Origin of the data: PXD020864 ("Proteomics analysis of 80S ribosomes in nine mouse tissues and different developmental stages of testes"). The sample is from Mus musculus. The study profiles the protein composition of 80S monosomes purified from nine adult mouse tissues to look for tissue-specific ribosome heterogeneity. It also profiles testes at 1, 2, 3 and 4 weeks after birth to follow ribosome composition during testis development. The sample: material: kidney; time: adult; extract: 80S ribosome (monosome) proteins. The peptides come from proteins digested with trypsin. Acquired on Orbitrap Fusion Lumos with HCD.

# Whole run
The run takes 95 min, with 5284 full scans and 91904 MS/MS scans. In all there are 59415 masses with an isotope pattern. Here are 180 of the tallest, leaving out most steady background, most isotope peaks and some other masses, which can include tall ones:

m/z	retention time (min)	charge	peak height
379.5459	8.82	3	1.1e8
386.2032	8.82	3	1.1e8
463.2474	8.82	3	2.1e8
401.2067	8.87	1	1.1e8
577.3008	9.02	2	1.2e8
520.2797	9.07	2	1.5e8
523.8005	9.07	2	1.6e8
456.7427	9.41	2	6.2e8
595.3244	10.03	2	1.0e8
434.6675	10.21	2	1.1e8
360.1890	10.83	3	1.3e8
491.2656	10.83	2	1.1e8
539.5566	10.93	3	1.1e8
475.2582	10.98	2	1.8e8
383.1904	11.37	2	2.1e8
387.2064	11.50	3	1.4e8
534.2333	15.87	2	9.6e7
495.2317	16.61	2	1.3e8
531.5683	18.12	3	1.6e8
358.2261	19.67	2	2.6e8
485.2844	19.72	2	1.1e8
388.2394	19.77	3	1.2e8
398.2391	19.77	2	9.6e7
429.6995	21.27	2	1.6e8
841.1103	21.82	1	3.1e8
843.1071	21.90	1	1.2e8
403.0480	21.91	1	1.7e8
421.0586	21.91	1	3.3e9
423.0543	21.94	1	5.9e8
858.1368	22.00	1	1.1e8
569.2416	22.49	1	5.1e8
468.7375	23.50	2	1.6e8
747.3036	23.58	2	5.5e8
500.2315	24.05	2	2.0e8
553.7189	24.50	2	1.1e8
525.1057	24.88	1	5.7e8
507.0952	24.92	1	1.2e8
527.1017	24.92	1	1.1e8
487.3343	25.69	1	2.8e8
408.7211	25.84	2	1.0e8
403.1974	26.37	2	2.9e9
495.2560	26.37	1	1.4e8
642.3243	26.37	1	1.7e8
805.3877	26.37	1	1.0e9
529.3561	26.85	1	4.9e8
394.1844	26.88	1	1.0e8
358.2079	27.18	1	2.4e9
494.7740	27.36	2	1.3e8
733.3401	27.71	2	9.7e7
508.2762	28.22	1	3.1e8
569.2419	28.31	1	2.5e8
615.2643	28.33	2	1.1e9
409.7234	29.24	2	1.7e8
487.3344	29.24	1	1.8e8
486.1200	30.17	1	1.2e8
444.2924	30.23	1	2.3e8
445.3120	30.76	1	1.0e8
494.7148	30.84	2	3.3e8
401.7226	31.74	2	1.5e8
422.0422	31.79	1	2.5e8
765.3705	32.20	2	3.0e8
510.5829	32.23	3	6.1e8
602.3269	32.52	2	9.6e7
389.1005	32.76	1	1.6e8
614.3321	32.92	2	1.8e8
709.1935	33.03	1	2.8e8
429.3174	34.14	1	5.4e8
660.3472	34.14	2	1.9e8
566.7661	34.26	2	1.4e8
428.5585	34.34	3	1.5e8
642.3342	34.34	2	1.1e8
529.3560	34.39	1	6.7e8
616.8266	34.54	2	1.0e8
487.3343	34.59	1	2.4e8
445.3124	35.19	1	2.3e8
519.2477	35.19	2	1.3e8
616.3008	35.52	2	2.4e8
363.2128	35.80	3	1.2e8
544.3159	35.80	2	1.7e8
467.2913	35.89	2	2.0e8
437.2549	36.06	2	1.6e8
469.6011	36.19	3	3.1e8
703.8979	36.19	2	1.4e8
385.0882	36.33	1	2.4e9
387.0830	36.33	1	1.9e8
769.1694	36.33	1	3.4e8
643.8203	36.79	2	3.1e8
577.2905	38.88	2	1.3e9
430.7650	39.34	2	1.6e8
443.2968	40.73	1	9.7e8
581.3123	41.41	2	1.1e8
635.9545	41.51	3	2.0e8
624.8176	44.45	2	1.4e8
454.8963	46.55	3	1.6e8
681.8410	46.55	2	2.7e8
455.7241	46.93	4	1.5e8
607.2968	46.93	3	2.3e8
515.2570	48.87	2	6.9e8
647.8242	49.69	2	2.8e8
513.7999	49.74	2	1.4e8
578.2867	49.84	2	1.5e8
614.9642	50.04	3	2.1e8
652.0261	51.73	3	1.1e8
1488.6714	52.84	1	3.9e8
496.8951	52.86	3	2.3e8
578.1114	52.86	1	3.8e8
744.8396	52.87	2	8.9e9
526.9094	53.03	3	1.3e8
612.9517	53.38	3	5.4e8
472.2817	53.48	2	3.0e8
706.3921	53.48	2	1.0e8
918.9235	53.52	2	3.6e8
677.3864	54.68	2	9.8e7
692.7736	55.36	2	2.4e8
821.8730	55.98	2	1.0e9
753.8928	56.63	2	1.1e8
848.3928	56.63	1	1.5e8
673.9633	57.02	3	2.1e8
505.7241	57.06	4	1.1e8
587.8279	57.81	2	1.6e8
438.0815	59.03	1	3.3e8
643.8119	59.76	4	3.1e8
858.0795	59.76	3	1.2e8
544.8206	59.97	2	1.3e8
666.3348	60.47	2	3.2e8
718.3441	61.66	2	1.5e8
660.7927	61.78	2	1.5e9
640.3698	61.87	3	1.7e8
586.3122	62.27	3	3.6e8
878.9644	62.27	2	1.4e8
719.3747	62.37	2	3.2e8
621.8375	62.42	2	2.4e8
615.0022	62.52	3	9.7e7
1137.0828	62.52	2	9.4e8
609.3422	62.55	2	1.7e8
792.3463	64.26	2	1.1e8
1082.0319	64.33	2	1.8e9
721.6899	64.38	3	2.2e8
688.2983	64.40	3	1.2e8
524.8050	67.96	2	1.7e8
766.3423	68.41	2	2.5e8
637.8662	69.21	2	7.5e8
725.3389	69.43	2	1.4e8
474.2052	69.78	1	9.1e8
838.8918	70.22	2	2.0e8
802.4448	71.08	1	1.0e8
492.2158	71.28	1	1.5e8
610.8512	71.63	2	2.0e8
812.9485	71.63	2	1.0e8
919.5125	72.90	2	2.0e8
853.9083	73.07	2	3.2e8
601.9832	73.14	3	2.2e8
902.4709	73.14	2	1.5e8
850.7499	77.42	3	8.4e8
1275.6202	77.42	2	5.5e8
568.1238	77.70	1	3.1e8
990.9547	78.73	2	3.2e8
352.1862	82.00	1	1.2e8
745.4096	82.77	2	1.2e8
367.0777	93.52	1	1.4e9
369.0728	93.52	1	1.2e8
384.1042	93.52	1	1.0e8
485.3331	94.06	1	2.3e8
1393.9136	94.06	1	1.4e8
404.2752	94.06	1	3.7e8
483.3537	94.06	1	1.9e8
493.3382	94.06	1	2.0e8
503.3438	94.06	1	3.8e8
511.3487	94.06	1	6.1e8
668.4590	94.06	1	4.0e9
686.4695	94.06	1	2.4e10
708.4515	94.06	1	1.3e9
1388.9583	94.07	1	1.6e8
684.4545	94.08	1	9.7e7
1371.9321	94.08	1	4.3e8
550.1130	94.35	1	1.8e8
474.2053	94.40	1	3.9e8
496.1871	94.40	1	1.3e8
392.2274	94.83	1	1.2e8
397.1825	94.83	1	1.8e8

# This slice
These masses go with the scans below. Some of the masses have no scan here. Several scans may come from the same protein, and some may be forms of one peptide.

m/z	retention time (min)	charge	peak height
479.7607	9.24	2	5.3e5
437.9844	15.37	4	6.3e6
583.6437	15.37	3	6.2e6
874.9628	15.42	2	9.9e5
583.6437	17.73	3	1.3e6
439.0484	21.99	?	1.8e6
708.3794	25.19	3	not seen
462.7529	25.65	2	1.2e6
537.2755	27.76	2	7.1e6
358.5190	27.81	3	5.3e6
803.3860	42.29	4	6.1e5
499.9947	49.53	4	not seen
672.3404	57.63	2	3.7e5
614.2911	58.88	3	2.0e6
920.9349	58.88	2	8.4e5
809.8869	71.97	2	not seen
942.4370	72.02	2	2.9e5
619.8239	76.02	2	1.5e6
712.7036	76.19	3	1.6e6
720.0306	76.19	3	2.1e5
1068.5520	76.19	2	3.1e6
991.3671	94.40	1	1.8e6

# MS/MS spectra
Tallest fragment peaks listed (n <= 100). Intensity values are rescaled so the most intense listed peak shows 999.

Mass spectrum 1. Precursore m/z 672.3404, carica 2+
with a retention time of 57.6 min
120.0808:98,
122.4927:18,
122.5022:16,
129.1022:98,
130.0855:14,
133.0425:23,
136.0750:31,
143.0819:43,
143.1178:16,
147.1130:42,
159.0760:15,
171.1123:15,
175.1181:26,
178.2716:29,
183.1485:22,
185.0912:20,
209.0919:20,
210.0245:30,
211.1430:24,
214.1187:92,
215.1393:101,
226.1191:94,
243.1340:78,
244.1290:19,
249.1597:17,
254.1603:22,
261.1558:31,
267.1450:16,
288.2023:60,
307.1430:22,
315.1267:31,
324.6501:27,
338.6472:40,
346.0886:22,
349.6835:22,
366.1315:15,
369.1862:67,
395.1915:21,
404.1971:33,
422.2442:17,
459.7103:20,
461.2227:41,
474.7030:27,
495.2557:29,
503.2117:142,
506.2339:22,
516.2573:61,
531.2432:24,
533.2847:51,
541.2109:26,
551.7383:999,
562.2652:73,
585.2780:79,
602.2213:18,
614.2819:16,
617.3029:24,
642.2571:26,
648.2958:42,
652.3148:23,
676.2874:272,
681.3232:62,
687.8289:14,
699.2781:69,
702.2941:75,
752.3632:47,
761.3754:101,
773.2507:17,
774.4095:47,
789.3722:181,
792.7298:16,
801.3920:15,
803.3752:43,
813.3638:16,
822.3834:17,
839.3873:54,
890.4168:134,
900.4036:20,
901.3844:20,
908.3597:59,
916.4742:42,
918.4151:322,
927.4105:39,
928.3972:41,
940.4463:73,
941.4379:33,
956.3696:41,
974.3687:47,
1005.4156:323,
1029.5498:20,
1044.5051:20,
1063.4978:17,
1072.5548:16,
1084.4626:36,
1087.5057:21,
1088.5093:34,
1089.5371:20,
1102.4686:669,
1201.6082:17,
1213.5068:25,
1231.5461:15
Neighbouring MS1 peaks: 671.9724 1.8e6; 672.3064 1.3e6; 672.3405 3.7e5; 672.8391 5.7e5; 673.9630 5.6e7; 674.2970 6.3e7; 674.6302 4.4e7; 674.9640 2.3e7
Annotated peaks: y1 = 175.1181 | y6 = 617.3029 | y7 = 803.3752 | y8 = 916.4742 | y9 = 1029.5498 | b3 = 315.1267 | b7-17 = 839.3873 | a2 = 159.0760
Putative IDs:
1. DAQILWEAGGQR - high
Source protein: Transmembrane protein 229A (Tmem229a, B9EJI9)

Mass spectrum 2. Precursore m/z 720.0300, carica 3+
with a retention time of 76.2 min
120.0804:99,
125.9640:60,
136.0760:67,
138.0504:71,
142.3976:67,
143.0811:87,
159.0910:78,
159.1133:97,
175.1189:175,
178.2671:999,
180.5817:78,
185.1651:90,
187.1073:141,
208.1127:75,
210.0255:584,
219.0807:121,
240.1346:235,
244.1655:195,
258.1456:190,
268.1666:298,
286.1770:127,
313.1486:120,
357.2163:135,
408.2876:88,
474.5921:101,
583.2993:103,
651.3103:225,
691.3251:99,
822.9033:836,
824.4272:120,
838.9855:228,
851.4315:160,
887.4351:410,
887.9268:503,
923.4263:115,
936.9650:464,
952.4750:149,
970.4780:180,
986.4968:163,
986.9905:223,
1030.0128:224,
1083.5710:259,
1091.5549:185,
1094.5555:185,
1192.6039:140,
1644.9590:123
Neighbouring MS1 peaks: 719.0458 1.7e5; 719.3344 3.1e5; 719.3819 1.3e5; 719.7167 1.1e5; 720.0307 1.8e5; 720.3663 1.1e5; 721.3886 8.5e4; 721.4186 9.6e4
Annotated peaks: y1 = 175.1189 | y5 = 651.3103 | y7 = 851.4315 | y8 = 952.4750 | y10 = 1094.5555 | y16^2 = 887.4351 | y17^2 = 936.9650 | y18^2 = 986.4968 | y19^2 = 1030.0128 | b2 = 187.1073 | b3 = 286.1770 | b3-18 = 268.1666 | a2 = 159.1133 | int IAAT = 357.2163 | F immonium = 120.0804 | Y immonium = 136.0760 | y18^2 isotope = 986.9905
Putative IDs:
1. VSVVEPGNFIAATSLYSPER with a sodium ion in place of a proton (+21.982 Da); the site is not settled - low
Source protein: D-beta-hydroxybutyrate dehydrogenase, mitochondrial (Bdh1, Q80XN0), if the peptide is right

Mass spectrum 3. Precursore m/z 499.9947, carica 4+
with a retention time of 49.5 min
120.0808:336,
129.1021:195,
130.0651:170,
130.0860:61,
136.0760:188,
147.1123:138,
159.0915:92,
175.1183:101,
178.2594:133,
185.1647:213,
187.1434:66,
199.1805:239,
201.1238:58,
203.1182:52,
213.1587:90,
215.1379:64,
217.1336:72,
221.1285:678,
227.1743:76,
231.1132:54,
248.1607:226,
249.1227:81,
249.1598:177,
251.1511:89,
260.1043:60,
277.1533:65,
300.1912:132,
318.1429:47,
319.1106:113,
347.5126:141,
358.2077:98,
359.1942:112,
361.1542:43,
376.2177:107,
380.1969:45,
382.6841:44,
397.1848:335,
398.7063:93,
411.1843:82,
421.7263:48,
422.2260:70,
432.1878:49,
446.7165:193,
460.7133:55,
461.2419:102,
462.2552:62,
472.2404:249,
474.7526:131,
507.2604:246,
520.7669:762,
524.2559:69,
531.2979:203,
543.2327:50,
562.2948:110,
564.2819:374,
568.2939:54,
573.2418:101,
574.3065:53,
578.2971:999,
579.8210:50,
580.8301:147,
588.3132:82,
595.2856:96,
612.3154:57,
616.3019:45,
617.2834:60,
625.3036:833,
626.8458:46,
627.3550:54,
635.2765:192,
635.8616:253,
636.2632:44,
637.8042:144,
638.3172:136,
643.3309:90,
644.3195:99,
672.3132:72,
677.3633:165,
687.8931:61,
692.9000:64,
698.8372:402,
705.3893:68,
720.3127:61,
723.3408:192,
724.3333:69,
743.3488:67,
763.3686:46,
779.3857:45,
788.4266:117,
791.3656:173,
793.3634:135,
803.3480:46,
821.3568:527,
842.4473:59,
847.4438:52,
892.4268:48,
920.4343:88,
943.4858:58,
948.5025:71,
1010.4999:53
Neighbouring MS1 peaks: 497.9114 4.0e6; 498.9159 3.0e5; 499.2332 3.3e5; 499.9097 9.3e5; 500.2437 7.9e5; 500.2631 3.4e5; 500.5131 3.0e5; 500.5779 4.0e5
Annotated peaks: y1 = 175.1183 | y3^3 = 130.0860 | y5 = 562.2948 | y7^2 = 398.7063 | y8 = 943.4858 | y8^2 = 472.2404 | y9^2 = 520.7669 | y9^3 = 347.5126 | y10^2 = 564.2819 | b2 = 251.1511 | b5 = 595.2856 | b6 = 723.3408 | y7-17 = 779.3857 | F immonium = 120.0808
Putative IDs:
1. LHTQDQFSPFSFSSGRR - very high
Source protein: Methylcrotonoyl-CoA carboxylase subunit alpha, mitochondrial (Mccc1, Q99MR8)

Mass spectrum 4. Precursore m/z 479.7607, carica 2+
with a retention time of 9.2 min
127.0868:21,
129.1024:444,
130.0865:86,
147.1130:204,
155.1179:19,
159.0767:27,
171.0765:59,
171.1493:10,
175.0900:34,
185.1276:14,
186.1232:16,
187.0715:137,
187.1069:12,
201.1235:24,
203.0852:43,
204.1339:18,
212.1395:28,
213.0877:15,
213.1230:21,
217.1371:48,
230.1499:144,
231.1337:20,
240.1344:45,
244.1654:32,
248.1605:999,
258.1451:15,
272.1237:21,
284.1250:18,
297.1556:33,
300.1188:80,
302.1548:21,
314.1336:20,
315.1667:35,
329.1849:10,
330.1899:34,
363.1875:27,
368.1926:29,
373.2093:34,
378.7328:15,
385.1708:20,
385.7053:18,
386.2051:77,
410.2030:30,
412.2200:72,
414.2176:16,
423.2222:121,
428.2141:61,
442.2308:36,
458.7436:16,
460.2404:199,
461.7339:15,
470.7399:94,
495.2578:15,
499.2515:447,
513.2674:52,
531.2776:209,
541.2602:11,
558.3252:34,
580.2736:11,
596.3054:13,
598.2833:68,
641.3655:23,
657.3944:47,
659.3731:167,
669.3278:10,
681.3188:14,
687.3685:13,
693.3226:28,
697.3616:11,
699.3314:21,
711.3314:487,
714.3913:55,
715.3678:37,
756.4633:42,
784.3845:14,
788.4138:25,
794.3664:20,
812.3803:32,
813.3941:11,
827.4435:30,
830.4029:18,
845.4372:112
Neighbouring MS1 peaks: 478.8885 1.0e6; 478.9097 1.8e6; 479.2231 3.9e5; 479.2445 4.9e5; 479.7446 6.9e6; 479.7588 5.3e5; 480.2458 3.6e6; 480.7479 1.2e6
Annotated peaks: y1 = 147.1130 | y2 = 244.1654 | y3 = 373.2093 | y6 = 714.3913 | y1-18 = 129.1024 | y1-17 = 130.0865 | y6-17 = 697.3616 | a2 = 217.1371
Putative IDs:
1. MLNAREPK - very low

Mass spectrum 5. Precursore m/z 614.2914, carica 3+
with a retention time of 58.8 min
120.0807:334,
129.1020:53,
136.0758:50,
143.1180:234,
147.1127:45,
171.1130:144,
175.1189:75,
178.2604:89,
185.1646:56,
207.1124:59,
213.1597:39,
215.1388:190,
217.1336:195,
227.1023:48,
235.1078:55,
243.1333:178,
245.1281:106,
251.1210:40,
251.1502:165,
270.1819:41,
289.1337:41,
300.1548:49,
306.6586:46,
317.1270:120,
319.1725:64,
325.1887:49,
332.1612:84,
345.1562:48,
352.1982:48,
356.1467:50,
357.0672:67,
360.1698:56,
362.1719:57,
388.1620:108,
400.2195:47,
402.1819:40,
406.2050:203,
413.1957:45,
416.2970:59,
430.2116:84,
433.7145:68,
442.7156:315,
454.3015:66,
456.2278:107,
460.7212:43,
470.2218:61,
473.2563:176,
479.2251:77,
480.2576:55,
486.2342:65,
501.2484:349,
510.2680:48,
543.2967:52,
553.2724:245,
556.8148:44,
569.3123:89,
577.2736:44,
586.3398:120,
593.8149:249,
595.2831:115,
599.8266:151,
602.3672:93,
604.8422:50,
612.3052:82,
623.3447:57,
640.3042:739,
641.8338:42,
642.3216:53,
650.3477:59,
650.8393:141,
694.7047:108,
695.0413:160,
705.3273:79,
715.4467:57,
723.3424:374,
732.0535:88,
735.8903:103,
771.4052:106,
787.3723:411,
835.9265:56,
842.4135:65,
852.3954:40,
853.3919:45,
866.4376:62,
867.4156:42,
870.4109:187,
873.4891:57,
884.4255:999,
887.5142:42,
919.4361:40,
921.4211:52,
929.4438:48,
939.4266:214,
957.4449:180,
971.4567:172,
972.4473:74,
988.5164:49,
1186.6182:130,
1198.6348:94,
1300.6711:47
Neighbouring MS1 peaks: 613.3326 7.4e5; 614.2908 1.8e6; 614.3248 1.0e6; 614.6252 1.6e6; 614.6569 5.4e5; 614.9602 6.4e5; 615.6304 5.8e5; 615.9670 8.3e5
Relative to scan 3, the neutral mass is about 156.10 Da lighter. Recurring here: scan 3's b2, b5, b6 and y1. Moved by the same mass, divided by the ion's charge: scan 3's y5 to 406.2050 (y4 here), y8 to 787.3723 (y7 here), y9^2 to 442.7156 (y8^2 here), y10^2 to 486.2342 (y9^2 here).
Annotated peaks: y1 = 175.1189 | y3 = 319.1725 | y4 = 406.2050 | y5 = 553.2724 | y6 = 640.3042 | y7 = 787.3723 | y8 = 884.4255 | y8^2 = 442.7156 | y9 = 971.4567 | y9^2 = 486.2342 | b2 = 251.1502 | b3 = 352.1982 | b4 = 480.2576 | b5 = 595.2831 | b6 = 723.3424 | b6^2 = 362.1719 | b7 = 870.4109 | b8 = 957.4449 | b8^2 = 479.2251 | y8-18^2 = 433.7145 | b5-18 = 577.2736 | b6-18 = 705.3273 | b7-18 = 852.3954 | b7-17 = 853.3919 | b8-18 = 939.4266 | b8-18^2 = 470.2218 | a7 = 842.4135 | a8 = 929.4438 | int FS-28 = 207.1124 | int PF-28 = 217.1336 | int FS = 235.1078 | int PF = 245.1281 | int FSP = 332.1612 | F immonium = 120.0807
Putative IDs:
1. LHTQDQFSPFSFSSGR - very high
Source protein: Methylcrotonoyl-CoA carboxylase subunit alpha, mitochondrial (Mccc1, Q99MR8)

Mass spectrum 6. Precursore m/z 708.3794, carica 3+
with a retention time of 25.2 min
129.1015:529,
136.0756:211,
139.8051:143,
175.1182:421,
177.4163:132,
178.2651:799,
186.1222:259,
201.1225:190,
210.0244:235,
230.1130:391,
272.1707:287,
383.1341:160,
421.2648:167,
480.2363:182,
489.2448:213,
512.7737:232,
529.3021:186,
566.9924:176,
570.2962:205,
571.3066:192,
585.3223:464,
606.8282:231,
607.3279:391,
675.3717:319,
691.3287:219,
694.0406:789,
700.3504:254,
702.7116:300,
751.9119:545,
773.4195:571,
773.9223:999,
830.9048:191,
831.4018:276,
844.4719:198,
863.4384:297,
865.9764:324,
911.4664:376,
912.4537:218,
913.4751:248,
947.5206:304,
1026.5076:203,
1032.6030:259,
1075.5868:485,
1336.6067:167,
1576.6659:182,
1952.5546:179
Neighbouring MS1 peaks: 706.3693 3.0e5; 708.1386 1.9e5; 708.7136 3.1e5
Annotated peaks: y1 = 175.1182 | y9 = 1075.5868 | y10^2 = 606.8282 | y11^2 = 675.3717 | y13^2 = 773.4195 | y15^2 = 865.9764 | y16^2 = 947.5206 | b3 = 230.1130 | b9 = 911.4664 | p-17^3 = 702.7116 | Y immonium = 136.0756 | y13^2 isotope = 773.9223
Putative IDs:
1. GATYGKPVHHGVNQLK(+43.01)FAR - very low
Source protein: Large ribosomal subunit protein eL15 (Rpl15, Q9CZM2), if the peptide is right

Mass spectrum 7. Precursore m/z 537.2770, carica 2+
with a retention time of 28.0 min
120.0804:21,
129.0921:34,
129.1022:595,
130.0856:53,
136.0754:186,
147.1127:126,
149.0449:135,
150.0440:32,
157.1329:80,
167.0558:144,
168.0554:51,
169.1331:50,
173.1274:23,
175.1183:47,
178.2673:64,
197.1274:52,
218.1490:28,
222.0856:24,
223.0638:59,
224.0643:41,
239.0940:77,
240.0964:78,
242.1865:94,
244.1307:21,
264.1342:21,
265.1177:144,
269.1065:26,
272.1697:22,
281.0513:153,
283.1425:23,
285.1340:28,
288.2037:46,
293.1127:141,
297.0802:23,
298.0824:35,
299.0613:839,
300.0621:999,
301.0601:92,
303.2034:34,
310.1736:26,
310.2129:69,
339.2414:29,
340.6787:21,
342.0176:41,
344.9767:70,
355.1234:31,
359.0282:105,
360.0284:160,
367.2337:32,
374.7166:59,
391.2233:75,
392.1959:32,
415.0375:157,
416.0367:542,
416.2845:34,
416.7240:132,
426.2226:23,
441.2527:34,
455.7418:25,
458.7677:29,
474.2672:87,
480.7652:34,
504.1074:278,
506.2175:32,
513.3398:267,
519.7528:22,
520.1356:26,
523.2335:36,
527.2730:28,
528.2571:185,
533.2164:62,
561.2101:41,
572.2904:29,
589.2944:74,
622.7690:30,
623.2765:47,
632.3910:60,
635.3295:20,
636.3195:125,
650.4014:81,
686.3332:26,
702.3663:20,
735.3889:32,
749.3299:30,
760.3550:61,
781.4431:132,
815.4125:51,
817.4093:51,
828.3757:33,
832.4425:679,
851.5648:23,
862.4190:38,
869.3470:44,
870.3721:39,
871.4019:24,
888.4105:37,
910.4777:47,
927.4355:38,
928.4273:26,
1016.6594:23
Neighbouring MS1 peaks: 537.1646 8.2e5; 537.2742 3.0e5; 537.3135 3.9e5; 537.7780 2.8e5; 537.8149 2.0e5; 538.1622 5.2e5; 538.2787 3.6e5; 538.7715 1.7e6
Annotated peaks: y1 = 147.1127 | y3 = 303.2034 | y4 = 416.2845 | y5 = 513.3398 | y6 = 650.4014 | y7 = 781.4431 | y7^2 = 391.2233 | y8 = 910.4777 | y8^2 = 455.7418 | b2 = 293.1127 | b4 = 561.2101 | b7 = 828.3757 | b8 = 927.4355 | y1-18 = 129.1022 | y1-17 = 130.0856 | a2 = 265.1177 | a4 = 533.2164 | Y immonium = 136.0754
Putative IDs:
1. YEMHPLGVK - very high
Source protein: D-beta-hydroxybutyrate dehydrogenase, mitochondrial (Bdh1, Q80XN0)

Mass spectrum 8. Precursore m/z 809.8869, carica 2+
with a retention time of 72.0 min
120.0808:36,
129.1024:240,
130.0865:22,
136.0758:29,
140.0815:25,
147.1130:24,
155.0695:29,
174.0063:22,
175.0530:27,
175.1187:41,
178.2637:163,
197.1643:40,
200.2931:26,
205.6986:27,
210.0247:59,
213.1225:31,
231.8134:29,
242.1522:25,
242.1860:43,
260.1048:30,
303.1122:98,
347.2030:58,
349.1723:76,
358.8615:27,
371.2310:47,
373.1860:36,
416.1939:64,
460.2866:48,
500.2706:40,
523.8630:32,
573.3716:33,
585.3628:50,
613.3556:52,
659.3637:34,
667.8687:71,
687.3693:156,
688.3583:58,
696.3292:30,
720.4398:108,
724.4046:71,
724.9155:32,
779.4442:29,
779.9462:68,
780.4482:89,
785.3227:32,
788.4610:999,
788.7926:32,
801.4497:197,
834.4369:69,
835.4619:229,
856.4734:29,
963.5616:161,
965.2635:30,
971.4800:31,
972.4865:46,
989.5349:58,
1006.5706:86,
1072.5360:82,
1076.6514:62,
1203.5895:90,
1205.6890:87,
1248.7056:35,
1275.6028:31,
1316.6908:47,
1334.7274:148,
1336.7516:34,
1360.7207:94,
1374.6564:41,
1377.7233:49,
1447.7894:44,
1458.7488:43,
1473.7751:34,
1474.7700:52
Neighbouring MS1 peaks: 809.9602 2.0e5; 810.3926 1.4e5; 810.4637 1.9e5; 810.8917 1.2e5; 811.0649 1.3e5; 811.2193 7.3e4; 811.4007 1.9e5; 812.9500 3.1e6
Annotated peaks: y1 = 147.1130 | y3 = 349.1723 | y7 = 687.3693 | y8 = 834.4369 | y9 = 971.4800 | y10 = 1072.5360 | y11 = 1203.5895 | y12 = 1316.6908 | b1 = 175.0530 | b2 = 303.1122 | b3 = 416.1939 | y1-18 = 129.1024 | y1-17 = 130.0865 | F immonium = 120.0808
Putative IDs:
1. (+43.01)-MQIMTHFPGAISDK - high
Source protein: D-beta-hydroxybutyrate dehydrogenase, mitochondrial (Bdh1, Q80XN0)

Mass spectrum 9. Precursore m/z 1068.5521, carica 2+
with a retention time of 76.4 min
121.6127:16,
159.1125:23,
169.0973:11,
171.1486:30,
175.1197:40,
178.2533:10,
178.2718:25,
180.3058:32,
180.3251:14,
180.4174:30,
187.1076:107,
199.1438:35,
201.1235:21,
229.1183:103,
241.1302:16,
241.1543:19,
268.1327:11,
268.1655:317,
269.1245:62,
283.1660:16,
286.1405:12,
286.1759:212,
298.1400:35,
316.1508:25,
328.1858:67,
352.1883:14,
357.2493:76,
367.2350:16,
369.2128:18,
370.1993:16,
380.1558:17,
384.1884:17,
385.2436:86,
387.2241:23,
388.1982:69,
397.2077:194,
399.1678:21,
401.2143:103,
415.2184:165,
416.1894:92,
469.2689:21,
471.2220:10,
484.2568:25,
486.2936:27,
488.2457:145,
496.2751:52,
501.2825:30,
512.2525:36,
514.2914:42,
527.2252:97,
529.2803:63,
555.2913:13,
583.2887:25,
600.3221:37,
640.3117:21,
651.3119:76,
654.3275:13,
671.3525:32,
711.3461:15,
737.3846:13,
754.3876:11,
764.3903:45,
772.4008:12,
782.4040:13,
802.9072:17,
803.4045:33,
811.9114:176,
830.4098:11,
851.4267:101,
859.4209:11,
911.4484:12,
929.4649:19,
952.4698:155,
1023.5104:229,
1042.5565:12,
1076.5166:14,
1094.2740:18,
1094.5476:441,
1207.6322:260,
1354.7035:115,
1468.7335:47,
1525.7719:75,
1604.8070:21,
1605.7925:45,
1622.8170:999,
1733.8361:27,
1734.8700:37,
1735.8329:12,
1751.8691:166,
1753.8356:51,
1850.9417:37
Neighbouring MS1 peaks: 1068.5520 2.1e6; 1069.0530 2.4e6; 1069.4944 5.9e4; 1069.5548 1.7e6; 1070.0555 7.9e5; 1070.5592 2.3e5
Annotated peaks: y1 = 175.1197 | y3 = 401.2143 | y4 = 488.2457 | y5 = 651.3119 | y6 = 764.3903 | y7 = 851.4267 | y8 = 952.4698 | y9 = 1023.5104 | y10 = 1094.5476 | y11 = 1207.6322 | y12 = 1354.7035 | y13 = 1468.7335 | y14 = 1525.7719 | y15 = 1622.8170 | y15^2 = 811.9114 | y16 = 1751.8691 | y17 = 1850.9417 | b2 = 187.1076 | b3 = 286.1759 | b4 = 385.2436 | b5 = 514.2914 | b8 = 782.4040 | b9 = 929.4649 | b10 = 1042.5565 | y3-17 = 384.1884 | y4-17 = 471.2220 | y14-18^2 = 754.3876 | y15-18 = 1604.8070 | y15-17 = 1605.7925 | y15-18^2 = 802.9072 | y15-17^2 = 803.4045 | y16-18 = 1733.8361 | b2-18 = 169.0973 | b3-18 = 268.1655 | b4-18 = 367.2350 | b5-18 = 496.2751 | a2 = 159.1125 | a4 = 357.2493 | a5 = 486.2936 | int VV-28 = 171.1486 | int VV = 199.1438 | int SL = 201.1235 | int VE = 229.1183 | int PGN = 269.1245 | int VVE = 328.1858 | int SVVE = 415.2184 | int PGNF = 416.1894 | int PGNFI = 529.2803
Putative IDs:
1. VSVVEPGNFIAATSLYSPER - very high
Source protein: D-beta-hydroxybutyrate dehydrogenase, mitochondrial (Bdh1, Q80XN0)

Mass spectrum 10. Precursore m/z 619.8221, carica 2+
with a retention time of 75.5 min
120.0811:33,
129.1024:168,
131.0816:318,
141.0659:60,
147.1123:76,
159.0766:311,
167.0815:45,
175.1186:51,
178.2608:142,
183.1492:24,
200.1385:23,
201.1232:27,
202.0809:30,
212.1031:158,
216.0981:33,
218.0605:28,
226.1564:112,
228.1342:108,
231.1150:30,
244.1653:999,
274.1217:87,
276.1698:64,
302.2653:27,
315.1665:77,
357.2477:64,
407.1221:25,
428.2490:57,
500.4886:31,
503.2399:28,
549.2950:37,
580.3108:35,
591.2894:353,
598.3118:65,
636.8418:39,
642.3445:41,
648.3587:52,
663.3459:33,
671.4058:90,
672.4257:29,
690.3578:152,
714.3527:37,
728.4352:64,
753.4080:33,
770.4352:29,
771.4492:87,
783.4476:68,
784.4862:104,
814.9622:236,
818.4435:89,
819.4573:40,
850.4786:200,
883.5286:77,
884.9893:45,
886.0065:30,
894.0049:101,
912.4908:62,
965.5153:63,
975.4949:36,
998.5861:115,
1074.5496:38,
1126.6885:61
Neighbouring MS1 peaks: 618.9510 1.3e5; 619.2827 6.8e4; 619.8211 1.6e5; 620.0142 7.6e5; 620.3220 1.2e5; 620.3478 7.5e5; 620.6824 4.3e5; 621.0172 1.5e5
Annotated peaks: y1 = 175.1186 | y5 = 591.2894 | y6 = 690.3578 | y7 = 818.4435 | y8 = 965.5153 | b2 = 274.1217 | b4 = 549.2950 | b5 = 648.3587 | F immonium = 120.0811
Putative IDs:
1. (+43.01)-VMFKVPGFDR - moderate
Source protein: Acyl-coenzyme A thioesterase 13 (Acot13, Q9CQR4), if the peptide is right

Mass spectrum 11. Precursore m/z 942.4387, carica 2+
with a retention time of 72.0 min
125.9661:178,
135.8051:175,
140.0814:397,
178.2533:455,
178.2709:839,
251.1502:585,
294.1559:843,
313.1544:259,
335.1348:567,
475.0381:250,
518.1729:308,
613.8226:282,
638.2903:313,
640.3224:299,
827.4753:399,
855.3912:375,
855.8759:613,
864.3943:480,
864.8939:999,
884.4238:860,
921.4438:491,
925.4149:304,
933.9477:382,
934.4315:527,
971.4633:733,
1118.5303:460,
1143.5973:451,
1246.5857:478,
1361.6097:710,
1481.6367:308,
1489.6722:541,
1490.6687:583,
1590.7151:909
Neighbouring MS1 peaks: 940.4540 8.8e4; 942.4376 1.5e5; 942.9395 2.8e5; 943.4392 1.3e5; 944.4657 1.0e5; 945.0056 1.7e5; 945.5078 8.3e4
Compared with scan 5, the neutral mass is about 43.01 Da heavier. Shared peaks include scan 5's y8 and y9. Moved by the same mass: that scan's b2 to 294.1559, b5 to 638.2903.
Annotated peaks: y8 = 884.4238 | y9 = 971.4633 | y10 = 1118.5303 | y11 = 1246.5857 | y12 = 1361.6097 | y13 = 1489.6722 | y14 = 1590.7151 | y15^2 = 864.3943 | b2 = 294.1559 | b5 = 638.2903 | b15^2 = 855.3912 | y15-17^2 = 855.8759 | y13 isotope = 1490.6687
Putative IDs:
1. (+43.01)-LHTQDQFSPFSFSSGR - high
Source protein: Methylcrotonoyl-CoA carboxylase subunit alpha, mitochondrial (Mccc1, Q99MR8)

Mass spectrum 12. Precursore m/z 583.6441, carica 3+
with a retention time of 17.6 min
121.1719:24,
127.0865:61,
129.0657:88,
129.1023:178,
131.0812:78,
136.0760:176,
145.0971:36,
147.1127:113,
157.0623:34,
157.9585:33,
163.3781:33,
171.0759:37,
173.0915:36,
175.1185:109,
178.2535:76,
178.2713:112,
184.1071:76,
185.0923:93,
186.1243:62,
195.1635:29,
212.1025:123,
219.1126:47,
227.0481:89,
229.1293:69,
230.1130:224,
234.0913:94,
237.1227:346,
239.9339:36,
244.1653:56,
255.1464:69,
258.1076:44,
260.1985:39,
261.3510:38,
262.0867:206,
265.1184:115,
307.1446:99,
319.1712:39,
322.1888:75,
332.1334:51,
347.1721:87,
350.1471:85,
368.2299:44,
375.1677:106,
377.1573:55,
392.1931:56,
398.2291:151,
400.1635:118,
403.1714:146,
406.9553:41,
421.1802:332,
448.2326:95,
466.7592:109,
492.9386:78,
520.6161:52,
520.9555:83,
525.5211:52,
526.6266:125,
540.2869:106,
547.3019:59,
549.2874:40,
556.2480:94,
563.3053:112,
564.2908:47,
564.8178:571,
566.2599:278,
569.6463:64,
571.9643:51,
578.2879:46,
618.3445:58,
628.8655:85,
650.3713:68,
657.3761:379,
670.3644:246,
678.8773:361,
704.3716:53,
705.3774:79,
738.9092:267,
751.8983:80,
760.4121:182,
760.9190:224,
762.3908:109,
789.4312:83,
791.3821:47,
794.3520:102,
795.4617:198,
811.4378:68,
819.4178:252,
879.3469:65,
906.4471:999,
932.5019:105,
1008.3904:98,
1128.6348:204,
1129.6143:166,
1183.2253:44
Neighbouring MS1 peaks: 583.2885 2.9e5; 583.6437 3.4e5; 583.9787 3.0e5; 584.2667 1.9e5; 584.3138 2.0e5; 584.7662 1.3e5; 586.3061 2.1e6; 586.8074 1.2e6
Annotated peaks: y1 = 147.1127 | y2 = 260.1985 | y7 = 795.4617 | y7^2 = 398.2291 | y8 = 932.5019 | y8^2 = 466.7592 | y10 = 1128.6348 | y10^2 = 564.8178 | y11^2 = 650.3713 | y12^2 = 678.8773 | y13^2 = 760.4121 | b2 = 129.0657 | b3 = 230.1130 | y1-18 = 129.1023 | y12-17^2 = 670.3644 | y13-17^2 = 751.8983 | b3-18 = 212.1025 | b4-18 = 375.1677 | b11-17^2 = 566.2599 | int K(+43.01)PV = 368.2299 | int YGK(+43.01) = 392.1931 | Y immonium = 136.0760 | y13^2 isotope = 760.9190
Putative IDs:
1. GATYGK(+43.01)PVHHGVNQLK - high
Source protein: Large ribosomal subunit protein eL15 (Rpl15, Q9CZM2)

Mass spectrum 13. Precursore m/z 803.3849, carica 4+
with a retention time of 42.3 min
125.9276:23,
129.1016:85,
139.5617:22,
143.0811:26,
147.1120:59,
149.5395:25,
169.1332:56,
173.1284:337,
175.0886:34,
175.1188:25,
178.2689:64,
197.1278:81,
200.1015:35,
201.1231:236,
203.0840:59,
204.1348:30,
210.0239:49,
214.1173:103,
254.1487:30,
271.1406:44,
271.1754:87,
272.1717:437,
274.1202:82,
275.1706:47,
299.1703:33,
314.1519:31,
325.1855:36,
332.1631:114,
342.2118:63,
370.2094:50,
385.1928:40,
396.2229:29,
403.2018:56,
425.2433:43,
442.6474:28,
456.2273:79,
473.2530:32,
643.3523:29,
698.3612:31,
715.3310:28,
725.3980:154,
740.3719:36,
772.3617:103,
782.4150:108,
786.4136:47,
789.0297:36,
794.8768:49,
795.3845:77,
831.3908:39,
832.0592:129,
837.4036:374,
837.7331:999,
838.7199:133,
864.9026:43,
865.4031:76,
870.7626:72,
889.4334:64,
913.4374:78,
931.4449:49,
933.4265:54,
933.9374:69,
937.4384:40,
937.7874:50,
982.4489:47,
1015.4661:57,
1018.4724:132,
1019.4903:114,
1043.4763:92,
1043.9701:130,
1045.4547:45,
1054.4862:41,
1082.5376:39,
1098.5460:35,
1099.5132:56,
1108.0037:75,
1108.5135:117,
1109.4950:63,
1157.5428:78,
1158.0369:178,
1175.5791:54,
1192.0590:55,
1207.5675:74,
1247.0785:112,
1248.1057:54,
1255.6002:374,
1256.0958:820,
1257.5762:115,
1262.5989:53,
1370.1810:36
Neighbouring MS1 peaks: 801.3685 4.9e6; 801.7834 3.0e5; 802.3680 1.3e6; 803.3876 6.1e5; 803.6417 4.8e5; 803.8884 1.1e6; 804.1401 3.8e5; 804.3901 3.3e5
Annotated peaks: y1 = 147.1120 | y2 = 204.1348 | y3 = 275.1706 | y5^2 = 271.1406 | y9 = 1098.5460 | y13^2 = 772.3617 | y15^2 = 864.9026 | y16^2 = 933.4265 | y18^2 = 1043.4763 | y19^2 = 1108.0037 | y20^2 = 1157.5428 | y22^2 = 1255.6002 | y22^3 = 837.4036 | y24^3 = 889.4334 | b2 = 201.1231 | b3 = 332.1631 | b4 = 403.2018 | b24^2 = 1257.5762 | b24^3 = 838.7199 | y1-18 = 129.1016 | y22-17^2 = 1247.0785 | b3-18 = 314.1519 | b4-18 = 385.1928 | b5-18 = 456.2273 | b23-18^2 = 1192.0590 | a2 = 173.1284 | int AAG = 200.1015 | int AAA = 214.1173 | int GVP = 254.1487 | int MAA = 274.1202 | int AAGV = 299.1703 | int AGVP = 325.1855 | y22^3 isotope = 837.7331 | y15^2 isotope = 865.4031 | y18^2 isotope = 1043.9701 | y19^2 isotope = 1108.5135 | y20^2 isotope = 1158.0369 | y22^2 isotope = 1256.0958
Putative IDs:
1. SIMAAAGVPVVEGYHGKDQSDQC(+57.02)LREHAGK - high
Source protein: Methylcrotonoyl-CoA carboxylase subunit alpha, mitochondrial (Mccc1, Q99MR8)

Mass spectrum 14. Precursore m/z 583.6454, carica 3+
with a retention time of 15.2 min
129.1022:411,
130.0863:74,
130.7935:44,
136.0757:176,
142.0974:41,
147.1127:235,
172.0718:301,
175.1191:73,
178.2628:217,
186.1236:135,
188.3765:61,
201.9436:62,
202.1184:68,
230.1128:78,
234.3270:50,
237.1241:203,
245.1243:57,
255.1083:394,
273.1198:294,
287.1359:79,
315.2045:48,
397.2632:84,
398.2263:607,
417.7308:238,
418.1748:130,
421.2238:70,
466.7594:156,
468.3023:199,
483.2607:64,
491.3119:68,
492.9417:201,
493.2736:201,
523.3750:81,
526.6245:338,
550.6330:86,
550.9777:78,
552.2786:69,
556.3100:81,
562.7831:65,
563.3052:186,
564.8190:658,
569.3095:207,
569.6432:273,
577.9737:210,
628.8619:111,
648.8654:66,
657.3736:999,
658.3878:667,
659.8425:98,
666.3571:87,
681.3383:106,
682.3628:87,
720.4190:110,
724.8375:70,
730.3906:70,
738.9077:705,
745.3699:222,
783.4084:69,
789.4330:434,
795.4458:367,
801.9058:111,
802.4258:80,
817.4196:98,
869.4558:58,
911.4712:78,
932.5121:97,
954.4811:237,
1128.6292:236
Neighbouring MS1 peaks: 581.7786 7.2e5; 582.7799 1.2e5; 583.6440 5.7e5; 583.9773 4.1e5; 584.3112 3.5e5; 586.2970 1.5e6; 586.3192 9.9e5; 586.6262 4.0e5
Same precursor as scan 12, but 2 min earlier. A modification may sit on another residue here, which would move the fragments between the two sites. Shared peaks include scan 12's y1, y7, y7^2, y8, y8^2, y10 and y10^2.
Annotated peaks: y1 = 147.1127 | y6 = 658.3878 | y7 = 795.4458 | y7^2 = 398.2263 | y8 = 932.5121 | y8^2 = 466.7594 | y10 = 1128.6292 | y10^2 = 564.8190 | y11^2 = 628.8619 | y12^2 = 657.3736 | y13^2 = 738.9077 | y13^3 = 492.9417 | y14^2 = 789.4330 | y14^3 = 526.6245 | b2 = 172.0718 | b3 = 273.1198 | b8 = 817.4196 | b9 = 954.4811 | b13^2 = 681.3383 | b14^2 = 745.3699 | b15^2 = 801.9058 | y1-18 = 129.1022 | y1-17 = 130.0863 | y10-17^2 = 556.3100 | y12-17^2 = 648.8654 | y13-17^2 = 730.3906 | b3-18 = 255.1083 | b4-18 = 418.1748 | a3 = 245.1243 | p-17^3 = 577.9737 | int GK = 186.1236 | Y immonium = 136.0757 | y13^3 isotope = 493.2736
Putative IDs:
1. (+43.01)-GATYGKPVHHGVNQLK - high
Source protein: Large ribosomal subunit protein eL15 (Rpl15, Q9CZM2)

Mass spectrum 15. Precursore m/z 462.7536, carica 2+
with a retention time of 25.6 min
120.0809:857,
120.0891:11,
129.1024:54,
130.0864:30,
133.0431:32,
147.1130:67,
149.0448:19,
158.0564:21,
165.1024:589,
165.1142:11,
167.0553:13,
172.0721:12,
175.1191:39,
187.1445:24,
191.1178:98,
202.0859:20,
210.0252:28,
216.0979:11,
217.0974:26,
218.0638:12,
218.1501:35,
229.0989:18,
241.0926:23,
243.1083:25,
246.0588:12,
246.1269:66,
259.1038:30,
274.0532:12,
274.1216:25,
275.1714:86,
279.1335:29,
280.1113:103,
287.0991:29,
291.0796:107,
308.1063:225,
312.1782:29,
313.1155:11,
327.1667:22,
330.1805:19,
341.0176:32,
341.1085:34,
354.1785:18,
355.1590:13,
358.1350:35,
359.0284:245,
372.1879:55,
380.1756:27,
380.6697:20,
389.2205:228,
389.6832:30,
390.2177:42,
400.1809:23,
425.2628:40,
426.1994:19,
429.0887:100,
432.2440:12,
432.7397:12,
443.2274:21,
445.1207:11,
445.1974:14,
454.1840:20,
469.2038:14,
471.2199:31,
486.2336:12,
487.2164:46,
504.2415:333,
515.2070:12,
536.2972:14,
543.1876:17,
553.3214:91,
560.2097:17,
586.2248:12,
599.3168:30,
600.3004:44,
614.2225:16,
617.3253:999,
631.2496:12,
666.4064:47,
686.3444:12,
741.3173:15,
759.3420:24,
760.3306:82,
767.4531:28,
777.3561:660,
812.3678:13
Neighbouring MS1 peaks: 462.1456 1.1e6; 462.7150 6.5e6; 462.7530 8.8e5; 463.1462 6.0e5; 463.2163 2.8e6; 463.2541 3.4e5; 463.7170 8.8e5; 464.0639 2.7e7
Annotated peaks: y1 = 175.1191 | y2 = 312.1782 | y3 = 425.2628 | y4 = 553.3214 | y5 = 666.4064 | y6 = 767.4531 | b1 = 158.0564 | b2 = 259.1038 | b3 = 372.1879 | y4-17 = 536.2972 | b2-18 = 241.0926 | b3-18 = 354.1785 | b3-17 = 355.1590
Putative IDs:
1. (+43.01)-NTLQLHR - very low
Source protein: Large ribosomal subunit protein eL15 (Rpl15, Q9CZM2), if the peptide is right

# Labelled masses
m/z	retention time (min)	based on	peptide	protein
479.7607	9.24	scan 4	MLNAREPK (only a guess)	-
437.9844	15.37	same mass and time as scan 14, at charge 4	(+43.01)-GATYGKPVHHGVNQLK	Rpl15
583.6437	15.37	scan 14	(+43.01)-GATYGKPVHHGVNQLK	Rpl15
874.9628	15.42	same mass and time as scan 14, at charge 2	(+43.01)-GATYGKPVHHGVNQLK	Rpl15
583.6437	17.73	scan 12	GATYGK(+43.01)PVHHGVNQLK	Rpl15
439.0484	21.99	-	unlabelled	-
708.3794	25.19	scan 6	GATYGKPVHHGVNQLK(+43.01)FAR (only a guess)	Rpl15, if the peptide is right
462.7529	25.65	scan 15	(+43.01)-NTLQLHR (only a guess)	Rpl15, if the peptide is right
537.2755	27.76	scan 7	YEMHPLGVK	Bdh1
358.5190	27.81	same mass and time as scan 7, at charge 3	YEMHPLGVK	Bdh1
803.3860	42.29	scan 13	SIMAAAGVPVVEGYHGKDQSDQC(+57.02)LREHAGK	Mccc1
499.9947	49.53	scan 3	LHTQDQFSPFSFSSGRR	Mccc1
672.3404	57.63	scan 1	DAQILWEAGGQR	Tmem229a
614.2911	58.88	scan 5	LHTQDQFSPFSFSSGR	Mccc1
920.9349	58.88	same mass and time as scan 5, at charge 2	LHTQDQFSPFSFSSGR	Mccc1
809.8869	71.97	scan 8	(+43.01)-MQIMTHFPGAISDK	Bdh1
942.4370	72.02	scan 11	(+43.01)-LHTQDQFSPFSFSSGR	Mccc1
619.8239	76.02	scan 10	(+43.01)-VMFKVPGFDR (uncertain)	Acot13, if the peptide is right
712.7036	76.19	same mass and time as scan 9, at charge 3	VSVVEPGNFIAATSLYSPER	Bdh1
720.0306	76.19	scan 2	VSVVEPGNFIAATSLYSPER and a sodium ion in place of a proton (+21.982 Da), position not fixed by the fragments (only a guess)	Bdh1, if the peptide is right
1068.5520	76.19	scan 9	VSVVEPGNFIAATSLYSPER	Bdh1
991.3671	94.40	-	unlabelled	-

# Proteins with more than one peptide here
- Scans 3, 5, 11 and 13: 3 peptides of Methylcrotonoyl-CoA carboxylase subunit alpha, mitochondrial (Mccc1, Q99MR8). These scans cover residues 164-193 and 524-540 of its 717 residues.
- Scans 7, 8 and 9: 3 peptides of D-beta-hydroxybutyrate dehydrogenase, mitochondrial (Bdh1, Q80XN0). These scans cover residues 224-252 and 326-339 of its 343 residues. Scan 2 may belong here too.